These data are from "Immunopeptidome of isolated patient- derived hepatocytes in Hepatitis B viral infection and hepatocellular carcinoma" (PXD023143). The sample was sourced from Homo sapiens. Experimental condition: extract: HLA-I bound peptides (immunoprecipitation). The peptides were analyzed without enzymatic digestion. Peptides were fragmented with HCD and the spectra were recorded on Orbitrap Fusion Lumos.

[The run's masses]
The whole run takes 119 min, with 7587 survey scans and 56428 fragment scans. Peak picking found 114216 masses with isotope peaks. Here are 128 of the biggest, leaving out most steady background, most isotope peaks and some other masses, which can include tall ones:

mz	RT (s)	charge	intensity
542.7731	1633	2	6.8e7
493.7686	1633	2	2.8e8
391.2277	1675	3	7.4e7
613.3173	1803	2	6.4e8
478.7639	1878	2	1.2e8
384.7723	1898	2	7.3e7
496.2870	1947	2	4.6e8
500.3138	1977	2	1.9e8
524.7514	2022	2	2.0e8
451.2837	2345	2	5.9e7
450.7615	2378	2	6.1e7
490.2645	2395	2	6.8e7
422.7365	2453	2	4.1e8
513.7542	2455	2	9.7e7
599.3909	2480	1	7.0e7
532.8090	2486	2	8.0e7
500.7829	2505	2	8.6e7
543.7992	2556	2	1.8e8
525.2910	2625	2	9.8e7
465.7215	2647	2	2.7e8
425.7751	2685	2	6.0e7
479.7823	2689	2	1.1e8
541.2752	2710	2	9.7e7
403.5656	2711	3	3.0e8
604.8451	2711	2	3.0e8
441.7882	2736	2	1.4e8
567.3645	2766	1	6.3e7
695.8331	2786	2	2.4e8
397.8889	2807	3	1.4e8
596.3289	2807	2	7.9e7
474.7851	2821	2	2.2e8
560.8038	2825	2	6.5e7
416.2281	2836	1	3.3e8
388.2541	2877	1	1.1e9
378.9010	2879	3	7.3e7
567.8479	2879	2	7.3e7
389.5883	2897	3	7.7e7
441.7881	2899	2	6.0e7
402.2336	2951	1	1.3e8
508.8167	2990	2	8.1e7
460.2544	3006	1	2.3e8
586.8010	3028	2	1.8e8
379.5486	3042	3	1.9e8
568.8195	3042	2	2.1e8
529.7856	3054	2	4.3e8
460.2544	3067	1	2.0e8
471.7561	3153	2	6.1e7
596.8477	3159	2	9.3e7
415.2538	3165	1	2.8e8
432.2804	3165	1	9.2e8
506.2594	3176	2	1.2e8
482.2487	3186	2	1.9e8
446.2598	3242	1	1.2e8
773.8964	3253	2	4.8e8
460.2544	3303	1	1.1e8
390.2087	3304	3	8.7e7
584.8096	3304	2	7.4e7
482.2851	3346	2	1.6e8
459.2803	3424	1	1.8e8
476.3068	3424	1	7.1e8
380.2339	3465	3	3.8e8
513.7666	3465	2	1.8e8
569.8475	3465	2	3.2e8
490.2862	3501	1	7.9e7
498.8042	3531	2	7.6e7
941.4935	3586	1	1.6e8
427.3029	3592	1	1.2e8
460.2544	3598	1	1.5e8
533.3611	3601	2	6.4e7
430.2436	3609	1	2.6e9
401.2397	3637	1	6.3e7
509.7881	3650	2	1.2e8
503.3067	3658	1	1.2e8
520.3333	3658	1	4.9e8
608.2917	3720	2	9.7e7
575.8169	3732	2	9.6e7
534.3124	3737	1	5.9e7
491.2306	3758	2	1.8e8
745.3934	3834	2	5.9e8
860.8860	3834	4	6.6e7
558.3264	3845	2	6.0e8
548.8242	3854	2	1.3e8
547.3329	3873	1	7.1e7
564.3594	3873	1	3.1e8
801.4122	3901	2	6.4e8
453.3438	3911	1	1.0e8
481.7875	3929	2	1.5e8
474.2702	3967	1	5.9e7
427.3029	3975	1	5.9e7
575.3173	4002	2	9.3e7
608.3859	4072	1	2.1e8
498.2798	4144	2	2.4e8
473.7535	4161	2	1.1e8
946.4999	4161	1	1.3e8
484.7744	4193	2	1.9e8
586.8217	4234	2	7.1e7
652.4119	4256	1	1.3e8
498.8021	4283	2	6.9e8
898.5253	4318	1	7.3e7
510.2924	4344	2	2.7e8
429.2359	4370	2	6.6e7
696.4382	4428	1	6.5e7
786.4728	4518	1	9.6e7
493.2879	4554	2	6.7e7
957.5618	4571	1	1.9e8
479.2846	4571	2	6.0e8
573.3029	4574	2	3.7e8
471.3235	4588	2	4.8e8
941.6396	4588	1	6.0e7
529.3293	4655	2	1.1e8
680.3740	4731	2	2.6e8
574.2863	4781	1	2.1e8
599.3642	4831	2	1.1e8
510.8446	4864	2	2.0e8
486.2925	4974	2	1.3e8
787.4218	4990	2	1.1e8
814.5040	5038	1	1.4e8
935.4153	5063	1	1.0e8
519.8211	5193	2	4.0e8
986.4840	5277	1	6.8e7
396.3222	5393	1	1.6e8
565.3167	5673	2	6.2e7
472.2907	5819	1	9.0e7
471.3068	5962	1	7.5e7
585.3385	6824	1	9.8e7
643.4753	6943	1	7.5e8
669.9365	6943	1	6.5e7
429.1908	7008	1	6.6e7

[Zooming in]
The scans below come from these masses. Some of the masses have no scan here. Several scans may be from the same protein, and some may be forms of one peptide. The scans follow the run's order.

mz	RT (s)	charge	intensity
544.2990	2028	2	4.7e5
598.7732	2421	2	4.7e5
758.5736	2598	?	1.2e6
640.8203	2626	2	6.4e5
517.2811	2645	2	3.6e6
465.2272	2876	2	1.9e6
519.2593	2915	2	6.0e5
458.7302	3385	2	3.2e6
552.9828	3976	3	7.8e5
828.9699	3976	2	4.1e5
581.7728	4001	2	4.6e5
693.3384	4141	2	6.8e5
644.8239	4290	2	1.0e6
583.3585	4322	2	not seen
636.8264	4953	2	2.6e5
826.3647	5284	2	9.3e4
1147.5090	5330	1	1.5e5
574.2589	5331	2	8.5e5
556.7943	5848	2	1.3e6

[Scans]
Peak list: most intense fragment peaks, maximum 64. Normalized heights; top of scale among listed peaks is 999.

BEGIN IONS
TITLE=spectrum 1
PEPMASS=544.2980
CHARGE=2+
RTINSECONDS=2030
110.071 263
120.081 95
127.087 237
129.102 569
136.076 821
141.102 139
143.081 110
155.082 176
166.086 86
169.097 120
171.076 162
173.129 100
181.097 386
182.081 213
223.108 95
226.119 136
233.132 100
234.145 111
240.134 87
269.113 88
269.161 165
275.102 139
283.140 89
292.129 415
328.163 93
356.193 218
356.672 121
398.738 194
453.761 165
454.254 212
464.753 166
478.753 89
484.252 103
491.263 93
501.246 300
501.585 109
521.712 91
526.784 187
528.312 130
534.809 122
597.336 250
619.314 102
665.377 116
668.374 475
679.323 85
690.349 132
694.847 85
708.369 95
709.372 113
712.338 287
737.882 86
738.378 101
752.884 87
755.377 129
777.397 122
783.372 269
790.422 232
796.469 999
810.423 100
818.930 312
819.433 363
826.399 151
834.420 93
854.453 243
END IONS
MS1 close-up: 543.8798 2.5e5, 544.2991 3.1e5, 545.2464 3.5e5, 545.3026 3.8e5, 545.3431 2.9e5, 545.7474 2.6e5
Peak labels:
  110.071 H immonium
  136.076 Y immonium
  269.161 y2
  275.102 b2-NH3
  292.129 b2
  356.193 y3
  398.738 y7++
  453.761 y8-H2O++
  454.254 y8-NH3++
  478.753 b8++
  484.252 y4
  491.263 b4
  597.336 y5
  668.374 y6
  796.469 y7
  819.433 b7
Top candidate: YQKALQSHL
Reliability: high, 99%
Other candidates: none in contention

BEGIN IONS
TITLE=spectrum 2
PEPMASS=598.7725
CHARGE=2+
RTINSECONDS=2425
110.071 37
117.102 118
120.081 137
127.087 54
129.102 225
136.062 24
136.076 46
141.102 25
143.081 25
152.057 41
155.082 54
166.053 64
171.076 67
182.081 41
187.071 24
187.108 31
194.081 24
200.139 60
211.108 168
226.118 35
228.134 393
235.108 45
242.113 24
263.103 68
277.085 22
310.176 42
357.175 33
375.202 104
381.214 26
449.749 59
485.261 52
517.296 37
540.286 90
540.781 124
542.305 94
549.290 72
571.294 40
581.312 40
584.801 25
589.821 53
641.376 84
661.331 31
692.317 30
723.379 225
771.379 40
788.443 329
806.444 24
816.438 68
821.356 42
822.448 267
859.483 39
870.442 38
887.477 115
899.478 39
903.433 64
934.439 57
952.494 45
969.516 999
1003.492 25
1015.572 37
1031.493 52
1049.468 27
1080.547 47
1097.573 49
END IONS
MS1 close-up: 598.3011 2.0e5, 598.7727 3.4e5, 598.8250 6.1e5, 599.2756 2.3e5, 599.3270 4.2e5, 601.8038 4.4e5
Peak labels:
  120.081 F immonium
  166.053 y1
  235.108 a2
  263.103 b2
  277.085 y2-NH3
  661.331 b5
  692.317 y5
  771.379 b6-H2O
  821.356 y6
  870.442 y7-CH4SO
  903.433 b7
  934.439 y7
  1003.492 a8
  1031.493 b8
  1049.468 y8
Top candidate: FDLERQNQM[+15.9949]
Reliability: fairly high, 90%
Other candidates: none in contention

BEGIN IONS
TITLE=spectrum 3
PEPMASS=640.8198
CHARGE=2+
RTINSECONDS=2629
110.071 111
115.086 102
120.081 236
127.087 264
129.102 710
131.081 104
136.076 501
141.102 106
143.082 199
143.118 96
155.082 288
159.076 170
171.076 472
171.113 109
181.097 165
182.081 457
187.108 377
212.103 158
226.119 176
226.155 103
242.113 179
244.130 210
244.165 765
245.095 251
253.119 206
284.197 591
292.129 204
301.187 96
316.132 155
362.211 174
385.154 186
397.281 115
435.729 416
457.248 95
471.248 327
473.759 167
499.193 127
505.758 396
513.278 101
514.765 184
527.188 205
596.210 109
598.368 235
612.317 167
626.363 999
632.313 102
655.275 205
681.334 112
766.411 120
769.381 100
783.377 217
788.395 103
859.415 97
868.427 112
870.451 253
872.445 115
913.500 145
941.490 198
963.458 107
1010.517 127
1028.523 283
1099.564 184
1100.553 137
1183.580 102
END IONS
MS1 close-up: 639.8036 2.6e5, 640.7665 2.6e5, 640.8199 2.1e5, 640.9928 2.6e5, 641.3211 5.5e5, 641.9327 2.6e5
Peak labels:
  136.076 Y immonium
  182.081 y1
  253.119 y2
  316.132 PM[+15.9949]A internal
  362.211 b6++
  435.729 b7++
  471.248 b8++
  505.758 b9-H2O++
  513.278 b4
  514.765 b9++
  598.368 a5
  626.363 b5
  655.275 y6
  870.451 b7
  913.500 a8
  941.490 b8
  1010.517 b9-H2O
  1028.523 b9
  1099.564 b10
Top candidate: VQRELPM[+15.9949]ASAY
Reliability: high, 99%
Other candidates: none in contention

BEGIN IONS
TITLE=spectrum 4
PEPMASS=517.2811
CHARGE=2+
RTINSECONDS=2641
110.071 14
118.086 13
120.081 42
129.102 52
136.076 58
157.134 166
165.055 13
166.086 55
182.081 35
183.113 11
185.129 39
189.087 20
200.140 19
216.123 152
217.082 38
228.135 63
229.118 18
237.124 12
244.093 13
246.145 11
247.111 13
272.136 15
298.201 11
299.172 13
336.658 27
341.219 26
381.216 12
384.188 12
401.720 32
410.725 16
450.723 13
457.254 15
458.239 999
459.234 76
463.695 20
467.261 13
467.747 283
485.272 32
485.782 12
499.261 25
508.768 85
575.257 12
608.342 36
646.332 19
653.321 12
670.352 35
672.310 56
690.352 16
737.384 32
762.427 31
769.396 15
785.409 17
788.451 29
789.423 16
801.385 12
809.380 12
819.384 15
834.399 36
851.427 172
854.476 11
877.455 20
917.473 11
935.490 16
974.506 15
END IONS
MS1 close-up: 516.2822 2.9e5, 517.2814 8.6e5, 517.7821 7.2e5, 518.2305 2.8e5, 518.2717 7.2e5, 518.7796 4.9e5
Peak labels:
  118.086 y1
  120.081 F immonium
  272.136 b2
  401.720 b6++
  499.261 b4
  508.768 precursor-NH3++
  646.332 b5
  762.427 y6
  785.409 b6-NH3
  877.455 y7
Top candidate: RDNIFRNV
Reliability: fairly high, 90%
Other candidates: none in contention
Apparently also in the isolation window: VM[+15.9949]DSKIVQV, 2+, precursor 517.78. Ions: y2 246.145, b2 247.111, b6 690.352, y7 788.451, b7 789.423, b8 917.473, y8 935.490

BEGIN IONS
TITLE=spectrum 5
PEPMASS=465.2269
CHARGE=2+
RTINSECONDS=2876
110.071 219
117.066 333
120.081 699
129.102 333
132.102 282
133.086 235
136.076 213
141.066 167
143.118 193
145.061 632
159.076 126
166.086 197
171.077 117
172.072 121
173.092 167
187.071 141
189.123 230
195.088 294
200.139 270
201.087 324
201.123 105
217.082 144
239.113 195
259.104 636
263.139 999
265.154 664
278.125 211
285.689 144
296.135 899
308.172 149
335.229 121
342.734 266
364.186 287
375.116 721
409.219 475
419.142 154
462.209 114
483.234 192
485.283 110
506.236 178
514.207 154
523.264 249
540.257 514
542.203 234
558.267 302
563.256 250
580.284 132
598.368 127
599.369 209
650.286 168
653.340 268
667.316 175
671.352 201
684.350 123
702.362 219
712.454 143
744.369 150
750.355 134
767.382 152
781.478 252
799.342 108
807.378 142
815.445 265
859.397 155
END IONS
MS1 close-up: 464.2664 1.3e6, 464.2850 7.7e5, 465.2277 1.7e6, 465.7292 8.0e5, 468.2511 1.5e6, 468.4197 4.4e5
Peak labels:
  110.071 H immonium
  117.066 a2
  120.081 F immonium
  145.061 b2
  166.086 y1
  259.104 b3
  263.139 y2
  278.125 GHT-H2O internal
  296.135 GHT internal
  308.172 LGH internal
  364.186 y3
  409.219 LGHT internal
  483.234 y4-H2O
  540.257 y5-H2O
  558.267 y5
  650.286 b7-NH3
  653.340 y6-H2O
  667.316 b7
  671.352 y6
  767.382 y7-H2O
Top candidate: SGNLGHTPF
Reliability: high, 99%
Other candidates: none in contention
Apparently also in the isolation window: ADM[+15.9949]AHISGL, 2+, precursor 465.72. Ions: y1 132.102, b2 187.071, y2 189.123, b5 542.203, y7 744.369, b8 799.342, y8 859.397

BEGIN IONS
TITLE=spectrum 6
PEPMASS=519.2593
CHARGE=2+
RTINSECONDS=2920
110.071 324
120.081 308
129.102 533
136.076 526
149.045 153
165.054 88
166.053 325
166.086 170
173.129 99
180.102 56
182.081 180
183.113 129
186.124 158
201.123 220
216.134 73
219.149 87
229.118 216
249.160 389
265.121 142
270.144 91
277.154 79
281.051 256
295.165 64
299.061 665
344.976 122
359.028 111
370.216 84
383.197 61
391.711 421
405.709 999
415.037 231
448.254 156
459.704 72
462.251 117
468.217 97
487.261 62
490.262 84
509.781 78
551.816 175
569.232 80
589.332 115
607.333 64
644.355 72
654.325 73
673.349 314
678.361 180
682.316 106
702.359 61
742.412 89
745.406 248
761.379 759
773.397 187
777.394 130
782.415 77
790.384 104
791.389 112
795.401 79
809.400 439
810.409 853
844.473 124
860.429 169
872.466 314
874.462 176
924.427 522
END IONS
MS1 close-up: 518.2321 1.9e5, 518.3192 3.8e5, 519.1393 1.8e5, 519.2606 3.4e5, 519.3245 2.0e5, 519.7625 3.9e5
Peak labels:
  166.053 y1
  201.123 a2
  229.118 b2
  265.121 y2
  487.261 precursor-CH4SO++
  678.361 y6
  702.359 b6
  745.406 a7
  773.397 b7
  791.389 y7-H2O
  809.400 y7
  844.473 a8
  860.429 y8-CH4SO
  872.466 b8
  924.427 y8
Top candidate: IDMSRVAVM[+15.9949]
Reliability: high, 99%
Other candidates: none in contention

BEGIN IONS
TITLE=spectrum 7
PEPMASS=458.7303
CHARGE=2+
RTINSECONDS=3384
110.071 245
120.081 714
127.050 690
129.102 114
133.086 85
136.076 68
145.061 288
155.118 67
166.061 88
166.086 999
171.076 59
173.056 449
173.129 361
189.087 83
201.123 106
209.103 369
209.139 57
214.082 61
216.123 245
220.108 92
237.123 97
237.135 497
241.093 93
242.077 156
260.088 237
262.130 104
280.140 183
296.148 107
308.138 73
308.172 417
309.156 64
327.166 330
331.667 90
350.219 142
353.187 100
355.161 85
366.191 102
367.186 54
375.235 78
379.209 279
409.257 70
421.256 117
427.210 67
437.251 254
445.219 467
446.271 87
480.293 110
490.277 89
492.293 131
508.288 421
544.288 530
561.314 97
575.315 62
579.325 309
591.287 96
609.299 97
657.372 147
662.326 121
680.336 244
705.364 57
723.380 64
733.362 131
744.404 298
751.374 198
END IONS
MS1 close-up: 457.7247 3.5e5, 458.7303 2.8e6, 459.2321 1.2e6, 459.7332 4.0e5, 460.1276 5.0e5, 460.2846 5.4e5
Peak labels:
  110.071 H immonium
  120.081 F immonium
  145.061 a2
  166.086 y1
  173.056 b2
  173.129 SL-CO internal
  201.123 SL internal
  209.103 HA internal
  209.139 VH-CO internal
  237.123 y2
  237.135 VH internal
  242.077 b3-H2O
  260.088 b3
  280.140 HAA internal
  296.148 b6-H2O++
  308.172 VHA internal
  331.667 b7-H2O++
  350.219 LVH internal
  355.161 b4-H2O
  367.186 b8-H2O++
  379.209 VHAA internal
  421.256 LVHA internal
  427.210 y4-H2O
  437.251 SLVH internal
  445.219 y4
  544.288 y5
  591.287 b6-H2O
  609.299 b6
  657.372 y6
  662.326 b7-H2O
  680.336 b7
  723.380 a8
  733.362 b8-H2O
  744.404 y7
  751.374 b8
Top candidate: GDSLVHAAF
Reliability: high, 99%
Other candidates: none in contention

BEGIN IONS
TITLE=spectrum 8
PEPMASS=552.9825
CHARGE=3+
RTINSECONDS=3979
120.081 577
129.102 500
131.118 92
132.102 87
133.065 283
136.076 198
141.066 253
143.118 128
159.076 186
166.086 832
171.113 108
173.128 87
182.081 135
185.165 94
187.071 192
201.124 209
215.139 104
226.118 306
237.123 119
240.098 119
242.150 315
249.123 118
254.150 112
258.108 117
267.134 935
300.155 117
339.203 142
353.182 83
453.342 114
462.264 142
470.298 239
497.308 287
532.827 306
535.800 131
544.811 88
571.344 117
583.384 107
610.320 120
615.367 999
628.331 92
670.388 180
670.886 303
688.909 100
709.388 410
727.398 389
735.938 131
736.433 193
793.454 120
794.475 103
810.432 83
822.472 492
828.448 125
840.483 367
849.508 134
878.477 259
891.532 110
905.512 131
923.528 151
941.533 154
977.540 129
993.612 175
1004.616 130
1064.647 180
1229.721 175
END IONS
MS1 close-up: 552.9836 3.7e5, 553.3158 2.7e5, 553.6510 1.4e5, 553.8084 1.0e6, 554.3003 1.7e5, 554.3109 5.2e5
Peak labels:
  120.081 F immonium
  159.076 a2
  166.086 y1
  187.071 b2
  237.123 y2
  242.150 AVA internal
  300.155 b3
  339.203 LQP internal
  470.298 LKID internal
  615.367 y11++
  670.388 y12-H2O++
  670.886 y12-NH3++
  735.938 y13++
  736.433 y13++ isotope
  793.454 y14++
  891.532 y8
  1004.616 y9
  1229.721 y11
Top candidate: ADLQPQLKIDKAVAF
Reliability: high, 99%
Other candidates: none in contention

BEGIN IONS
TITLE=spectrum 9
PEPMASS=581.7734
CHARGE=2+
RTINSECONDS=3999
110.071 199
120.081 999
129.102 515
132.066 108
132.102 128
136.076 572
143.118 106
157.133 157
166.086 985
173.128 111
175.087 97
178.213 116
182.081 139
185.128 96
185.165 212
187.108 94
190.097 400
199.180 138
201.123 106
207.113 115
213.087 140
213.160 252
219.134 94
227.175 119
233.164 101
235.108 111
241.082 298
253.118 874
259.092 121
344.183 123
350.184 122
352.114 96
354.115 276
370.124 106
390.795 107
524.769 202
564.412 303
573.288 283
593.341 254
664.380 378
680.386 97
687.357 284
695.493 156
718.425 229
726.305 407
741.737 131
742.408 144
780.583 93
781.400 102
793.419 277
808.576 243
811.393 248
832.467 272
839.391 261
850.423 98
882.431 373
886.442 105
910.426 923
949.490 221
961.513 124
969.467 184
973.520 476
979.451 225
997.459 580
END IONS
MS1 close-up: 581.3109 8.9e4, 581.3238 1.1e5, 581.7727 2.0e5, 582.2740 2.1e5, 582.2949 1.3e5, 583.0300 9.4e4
Peak labels:
  120.081 F immonium
  157.133 LA-CO internal
  166.086 y1
  185.128 LA internal
  213.087 a2
  235.108 y2-H2O
  241.082 b2
  253.118 y2
  259.092 EE internal
  352.114 b3-H2O
  370.124 b3
  593.341 y5
  664.380 y6
  726.305 b6
  793.419 y7
  811.393 a7
  839.391 b7
  882.431 a8
  910.426 b8
  969.467 a9
  979.451 b9-H2O
  997.459 b9
Top candidate: [-17.0265]-QEEEARLASF
Reliability: high, 99%
Other candidates: none in contention

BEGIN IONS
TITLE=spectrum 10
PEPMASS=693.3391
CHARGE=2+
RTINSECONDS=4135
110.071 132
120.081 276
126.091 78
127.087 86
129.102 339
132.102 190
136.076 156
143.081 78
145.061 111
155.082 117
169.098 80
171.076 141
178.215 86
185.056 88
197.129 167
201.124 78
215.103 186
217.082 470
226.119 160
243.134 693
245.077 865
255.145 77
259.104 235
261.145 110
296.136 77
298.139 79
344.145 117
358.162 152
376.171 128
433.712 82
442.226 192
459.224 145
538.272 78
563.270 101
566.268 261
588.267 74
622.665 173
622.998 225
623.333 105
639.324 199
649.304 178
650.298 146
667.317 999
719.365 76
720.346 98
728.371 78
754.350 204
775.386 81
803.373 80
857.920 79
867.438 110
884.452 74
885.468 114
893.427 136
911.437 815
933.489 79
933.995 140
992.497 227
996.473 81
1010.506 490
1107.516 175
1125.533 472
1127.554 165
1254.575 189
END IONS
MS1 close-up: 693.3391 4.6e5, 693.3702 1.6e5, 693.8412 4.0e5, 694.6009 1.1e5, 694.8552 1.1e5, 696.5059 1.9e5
Compared with scan 5, this peptide measures about 456.22 Da heavier. Shared peaks include that scan's b2, b3 and b7. Moved by the same mass: that scan's y2 to 719.365 (y6 here).
Peak labels:
  110.071 H immonium
  120.081 F immonium
  132.102 y1
  145.061 b2
  215.103 VD internal
  217.082 DE-CO internal
  243.134 y2-H2O
  245.077 DE internal
  259.104 b3
  261.145 y2
  296.136 GHT internal
  344.145 VDE internal
  358.162 y3-H2O
  376.171 y3
  459.224 PFVD internal
  538.272 a6
  563.270 b11++
  566.268 b6
  588.267 PFVDE internal
  639.324 a7
  649.304 b7-H2O
  667.317 b7
  719.365 y6
  893.427 b9-H2O
  911.437 b9
  992.497 b10-H2O
  996.473 y9-H2O
  1010.506 b10
  1107.516 b11-H2O
  1125.533 b11
  1254.575 b12
Top candidate: SGNLGHTPFVDEL
Reliability: high, 99%
Other candidates: none in contention

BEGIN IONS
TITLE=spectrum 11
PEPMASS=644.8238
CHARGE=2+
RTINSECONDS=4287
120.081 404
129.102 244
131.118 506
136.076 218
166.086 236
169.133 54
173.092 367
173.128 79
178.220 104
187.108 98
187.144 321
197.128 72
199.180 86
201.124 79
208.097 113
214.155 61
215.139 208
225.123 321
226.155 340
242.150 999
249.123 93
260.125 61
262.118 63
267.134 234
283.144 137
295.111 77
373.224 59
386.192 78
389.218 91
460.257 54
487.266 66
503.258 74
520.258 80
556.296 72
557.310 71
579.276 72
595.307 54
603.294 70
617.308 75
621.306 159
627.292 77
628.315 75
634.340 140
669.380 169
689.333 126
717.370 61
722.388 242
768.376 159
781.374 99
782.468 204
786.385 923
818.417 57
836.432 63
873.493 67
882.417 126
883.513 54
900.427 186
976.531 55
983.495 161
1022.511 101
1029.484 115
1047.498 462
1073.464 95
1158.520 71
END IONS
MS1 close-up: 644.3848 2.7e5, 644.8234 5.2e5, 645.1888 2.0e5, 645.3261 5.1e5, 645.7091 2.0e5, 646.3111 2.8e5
Peak labels:
  120.081 F immonium
  166.086 y1
  214.155 a2
  225.123 b2-NH3
  226.155 PK internal
  242.150 b2
  249.123 y2-H2O
  262.118 FN internal
  267.134 y2
  295.111 FM[+15.9949] internal
  373.224 PKF internal
  389.218 b3
  487.266 FNPK internal
  503.258 b4
  520.258 PKFM[+15.9949] internal
  579.276 y9-H2O++
  621.306 PKFM[+15.9949]T internal
  689.333 y5
  722.388 y6-CH4SO
  768.376 y6-H2O
  786.385 y6
  836.432 y7-CH4SO
  882.417 y7-H2O
  900.427 y7
  983.495 y8-CH4SO
  1022.511 b8
  1029.484 y8-H2O
  1047.498 y8
  1158.520 y9-NH3
Top candidate: LQFNPKFM[+15.9949]TF
Reliability: high, 99%
Other candidates: none in contention

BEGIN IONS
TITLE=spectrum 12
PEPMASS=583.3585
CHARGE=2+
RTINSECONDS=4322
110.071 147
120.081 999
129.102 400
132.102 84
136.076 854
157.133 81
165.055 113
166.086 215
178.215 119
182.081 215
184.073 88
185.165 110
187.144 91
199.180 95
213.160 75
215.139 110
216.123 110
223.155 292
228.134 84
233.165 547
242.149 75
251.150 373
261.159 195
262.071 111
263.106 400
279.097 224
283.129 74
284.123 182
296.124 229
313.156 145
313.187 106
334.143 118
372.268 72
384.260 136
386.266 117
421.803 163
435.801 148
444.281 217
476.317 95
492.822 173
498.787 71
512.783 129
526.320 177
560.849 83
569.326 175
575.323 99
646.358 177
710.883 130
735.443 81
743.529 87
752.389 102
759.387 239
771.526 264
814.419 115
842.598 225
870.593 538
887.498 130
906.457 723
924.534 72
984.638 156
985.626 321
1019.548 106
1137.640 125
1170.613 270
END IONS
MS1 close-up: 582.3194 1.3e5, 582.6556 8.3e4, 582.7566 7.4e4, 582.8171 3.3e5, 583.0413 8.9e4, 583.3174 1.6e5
Peak labels:
  120.081 F immonium
  136.076 Y immonium
  182.081 y1
  279.097 y2-NH3
  296.124 y2
  386.266 b6++
  435.801 b7++
  492.822 b8++
  743.529 a6
  771.526 b6
  842.598 a7
  870.593 b7
  924.534 y7
  984.638 b8
Top candidate: KIRLFLVNY
Reliability: high, 99%
Other candidates: none in contention

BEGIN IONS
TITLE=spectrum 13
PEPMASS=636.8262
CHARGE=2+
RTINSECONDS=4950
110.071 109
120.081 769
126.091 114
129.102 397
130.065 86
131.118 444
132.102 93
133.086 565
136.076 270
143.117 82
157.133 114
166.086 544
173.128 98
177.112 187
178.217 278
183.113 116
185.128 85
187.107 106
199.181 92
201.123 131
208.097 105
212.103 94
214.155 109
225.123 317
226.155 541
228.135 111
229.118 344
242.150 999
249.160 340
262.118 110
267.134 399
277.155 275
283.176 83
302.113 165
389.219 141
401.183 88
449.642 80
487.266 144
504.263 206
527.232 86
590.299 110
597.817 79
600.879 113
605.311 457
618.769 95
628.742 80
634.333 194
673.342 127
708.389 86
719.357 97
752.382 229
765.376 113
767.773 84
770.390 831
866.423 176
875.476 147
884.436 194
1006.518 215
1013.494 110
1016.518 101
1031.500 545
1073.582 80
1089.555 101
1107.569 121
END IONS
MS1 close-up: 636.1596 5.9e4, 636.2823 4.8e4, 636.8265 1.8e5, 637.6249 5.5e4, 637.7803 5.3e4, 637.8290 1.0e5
Compared with scan 11, this peptide measures about 16.00 Da lighter. Shared peaks include that scan's b2, b3, y1 and y2. Moved by the same mass: that scan's b8 to 1006.518, y5 to 673.342, y6 to 770.390, y7 to 884.436, y8 to 1031.500.
Peak labels:
  120.081 F immonium
  166.086 y1
  212.103 NP internal
  214.155 a2
  225.123 b2-NH3
  226.155 PK internal
  242.150 b2
  262.118 FN internal
  267.134 y2
  389.219 b3
  487.266 FNPK internal
  504.263 PKFM internal
  527.232 y4-H2O
  605.311 PKFMT internal
  673.342 y5
  752.382 y6-H2O
  770.390 y6
  866.423 y7-H2O
  875.476 b7
  884.436 y7
  1006.518 b8
  1013.494 y8-H2O
  1031.500 y8
  1089.555 b9-H2O
  1107.569 b9
Top candidate: LQFNPKFMTF
Reliability: high, 99%
Other candidates: none in contention

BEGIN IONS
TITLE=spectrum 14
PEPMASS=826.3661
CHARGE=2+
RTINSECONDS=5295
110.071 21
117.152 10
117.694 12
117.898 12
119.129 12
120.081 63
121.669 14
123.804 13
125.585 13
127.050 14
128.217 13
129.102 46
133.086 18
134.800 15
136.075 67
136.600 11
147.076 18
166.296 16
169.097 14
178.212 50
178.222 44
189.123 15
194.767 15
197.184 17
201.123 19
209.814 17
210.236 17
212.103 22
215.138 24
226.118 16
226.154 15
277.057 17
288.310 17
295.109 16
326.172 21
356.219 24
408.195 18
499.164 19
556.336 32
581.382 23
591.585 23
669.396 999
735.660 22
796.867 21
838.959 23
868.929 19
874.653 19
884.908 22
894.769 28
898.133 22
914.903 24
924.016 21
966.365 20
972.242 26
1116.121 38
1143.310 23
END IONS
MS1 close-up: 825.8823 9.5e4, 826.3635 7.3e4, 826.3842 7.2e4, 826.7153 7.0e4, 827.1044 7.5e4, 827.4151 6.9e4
Peak labels: no assignments
Top candidate: no reliable match

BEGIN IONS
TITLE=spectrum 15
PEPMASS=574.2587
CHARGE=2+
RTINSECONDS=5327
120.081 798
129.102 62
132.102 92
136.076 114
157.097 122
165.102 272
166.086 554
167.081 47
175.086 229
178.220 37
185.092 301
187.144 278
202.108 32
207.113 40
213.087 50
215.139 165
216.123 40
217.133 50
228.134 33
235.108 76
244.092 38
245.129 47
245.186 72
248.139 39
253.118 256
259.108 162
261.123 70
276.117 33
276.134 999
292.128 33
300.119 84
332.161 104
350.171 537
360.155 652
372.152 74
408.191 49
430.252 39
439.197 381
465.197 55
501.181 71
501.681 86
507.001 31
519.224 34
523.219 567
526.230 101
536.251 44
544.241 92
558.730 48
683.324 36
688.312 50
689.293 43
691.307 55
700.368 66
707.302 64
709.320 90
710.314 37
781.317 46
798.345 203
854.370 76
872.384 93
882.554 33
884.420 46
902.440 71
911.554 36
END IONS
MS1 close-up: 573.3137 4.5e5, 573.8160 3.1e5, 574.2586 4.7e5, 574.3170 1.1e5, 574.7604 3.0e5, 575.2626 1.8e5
Peak labels:
  120.081 F immonium
  136.076 Y immonium
  157.097 PS-CO internal
  166.086 y1
  167.081 PS-H2O internal
  185.092 PS internal
  213.087 DP internal
  217.133 PF-CO internal
  235.108 y2-H2O
  245.129 PF internal
  248.139 a2
  253.118 y2
  259.108 b2-NH3
  261.123 YP internal
  276.134 b2
  292.128 QY internal
  300.119 DPS internal
  332.161 y3-H2O
  350.171 y3
  360.155 PFD internal
  408.191 YPF internal
  439.197 b3
  465.197 y4
  519.224 b4-NH3
  523.219 YPFD internal
  536.251 b4
  544.241 PFDPS internal
  683.324 b5
  691.307 y6-H2O
  709.320 y6
  781.317 b6-NH3
  798.345 b6
  854.370 y7-H2O
  872.384 y7
Top candidate: FQYPFDPSF
Reliability: high, 99%
Other candidates: none in contention

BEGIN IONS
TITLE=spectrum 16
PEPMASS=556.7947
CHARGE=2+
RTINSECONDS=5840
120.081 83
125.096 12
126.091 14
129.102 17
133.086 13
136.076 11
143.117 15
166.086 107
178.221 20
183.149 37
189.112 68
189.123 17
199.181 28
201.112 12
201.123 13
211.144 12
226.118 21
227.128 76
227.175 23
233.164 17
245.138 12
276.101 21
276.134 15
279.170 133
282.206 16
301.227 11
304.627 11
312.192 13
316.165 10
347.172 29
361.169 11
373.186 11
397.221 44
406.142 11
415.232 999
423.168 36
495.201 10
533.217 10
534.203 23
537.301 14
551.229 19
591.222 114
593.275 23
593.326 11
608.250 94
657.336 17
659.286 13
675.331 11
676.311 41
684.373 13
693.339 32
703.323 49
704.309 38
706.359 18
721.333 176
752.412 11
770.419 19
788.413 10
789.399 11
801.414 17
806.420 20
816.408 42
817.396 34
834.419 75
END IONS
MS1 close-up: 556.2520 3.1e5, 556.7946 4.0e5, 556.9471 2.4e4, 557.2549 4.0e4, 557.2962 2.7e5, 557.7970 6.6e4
Peak labels:
  120.081 F immonium
  166.086 y1
  276.101 b2
  279.170 y2
  406.142 b3-NH3
  423.168 b3
  533.217 b4-H2O
  534.203 b4-NH3
  551.229 b4
  591.222 b5-NH3
  608.250 b5
  657.336 b6-CH4SO
  693.339 a6
  703.323 b6-H2O
  704.309 b6-NH3
  721.333 b6
  770.419 b7-CH4SO
  806.420 a7
  816.408 b7-H2O
  817.396 b7-NH3
  834.419 b7
Top candidate: QM[+15.9949]FQGIILF
Reliability: high, 99%
Other candidates: none in contention

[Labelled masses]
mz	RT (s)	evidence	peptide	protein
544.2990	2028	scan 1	YQKALQSHL	CLASP1
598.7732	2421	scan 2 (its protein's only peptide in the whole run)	FDLERQNQM[+15.9949]	NCKAP5L (rests on one peptide)
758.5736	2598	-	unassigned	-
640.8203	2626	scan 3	VQRELPM[+15.9949]ASAY	NAIP
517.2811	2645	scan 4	RDNIFRNV	RRAGA (or a close relative)
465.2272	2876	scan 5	SGNLGHTPF	UQCRC2
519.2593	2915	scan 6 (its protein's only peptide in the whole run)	IDMSRVAVM[+15.9949]	PAFAH2 (rests on one peptide)
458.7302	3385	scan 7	GDSLVHAAF	UQCRC2
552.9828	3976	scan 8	ADLQPQLKIDKAVAF	UQCRC2
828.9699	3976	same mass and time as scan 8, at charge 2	ADLQPQLKIDKAVAF	UQCRC2
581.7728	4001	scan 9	[-17.0265]-QEEEARLASF	NAIP
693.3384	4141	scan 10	SGNLGHTPFVDEL	UQCRC2
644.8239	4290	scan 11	LQFNPKFM[+15.9949]TF	WDR82
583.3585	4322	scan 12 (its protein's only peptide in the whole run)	KIRLFLVNY	GLTP (rests on one peptide)
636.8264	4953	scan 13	LQFNPKFMTF	WDR82
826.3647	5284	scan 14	unassigned	-
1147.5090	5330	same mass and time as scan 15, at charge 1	FQYPFDPSF	NAIP
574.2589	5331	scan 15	FQYPFDPSF	NAIP
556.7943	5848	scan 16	QM[+15.9949]FQGIILF	SPCS1

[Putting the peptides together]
- Scans 3, 9 and 15: 3 peptides of Baculoviral IAP repeat-containing protein 1 (NAIP, Q13075). These scans cover residues 157-166, 259-269 and 653-661 of its 1403 residues.
- Scans 5, 7, 8 and 10: 4 peptides of Cytochrome b-c1 complex subunit 2, mitochondrial (UQCRC2, P22695). These scans cover residues 152-166, 263-271 and 441-453 of its 453 residues.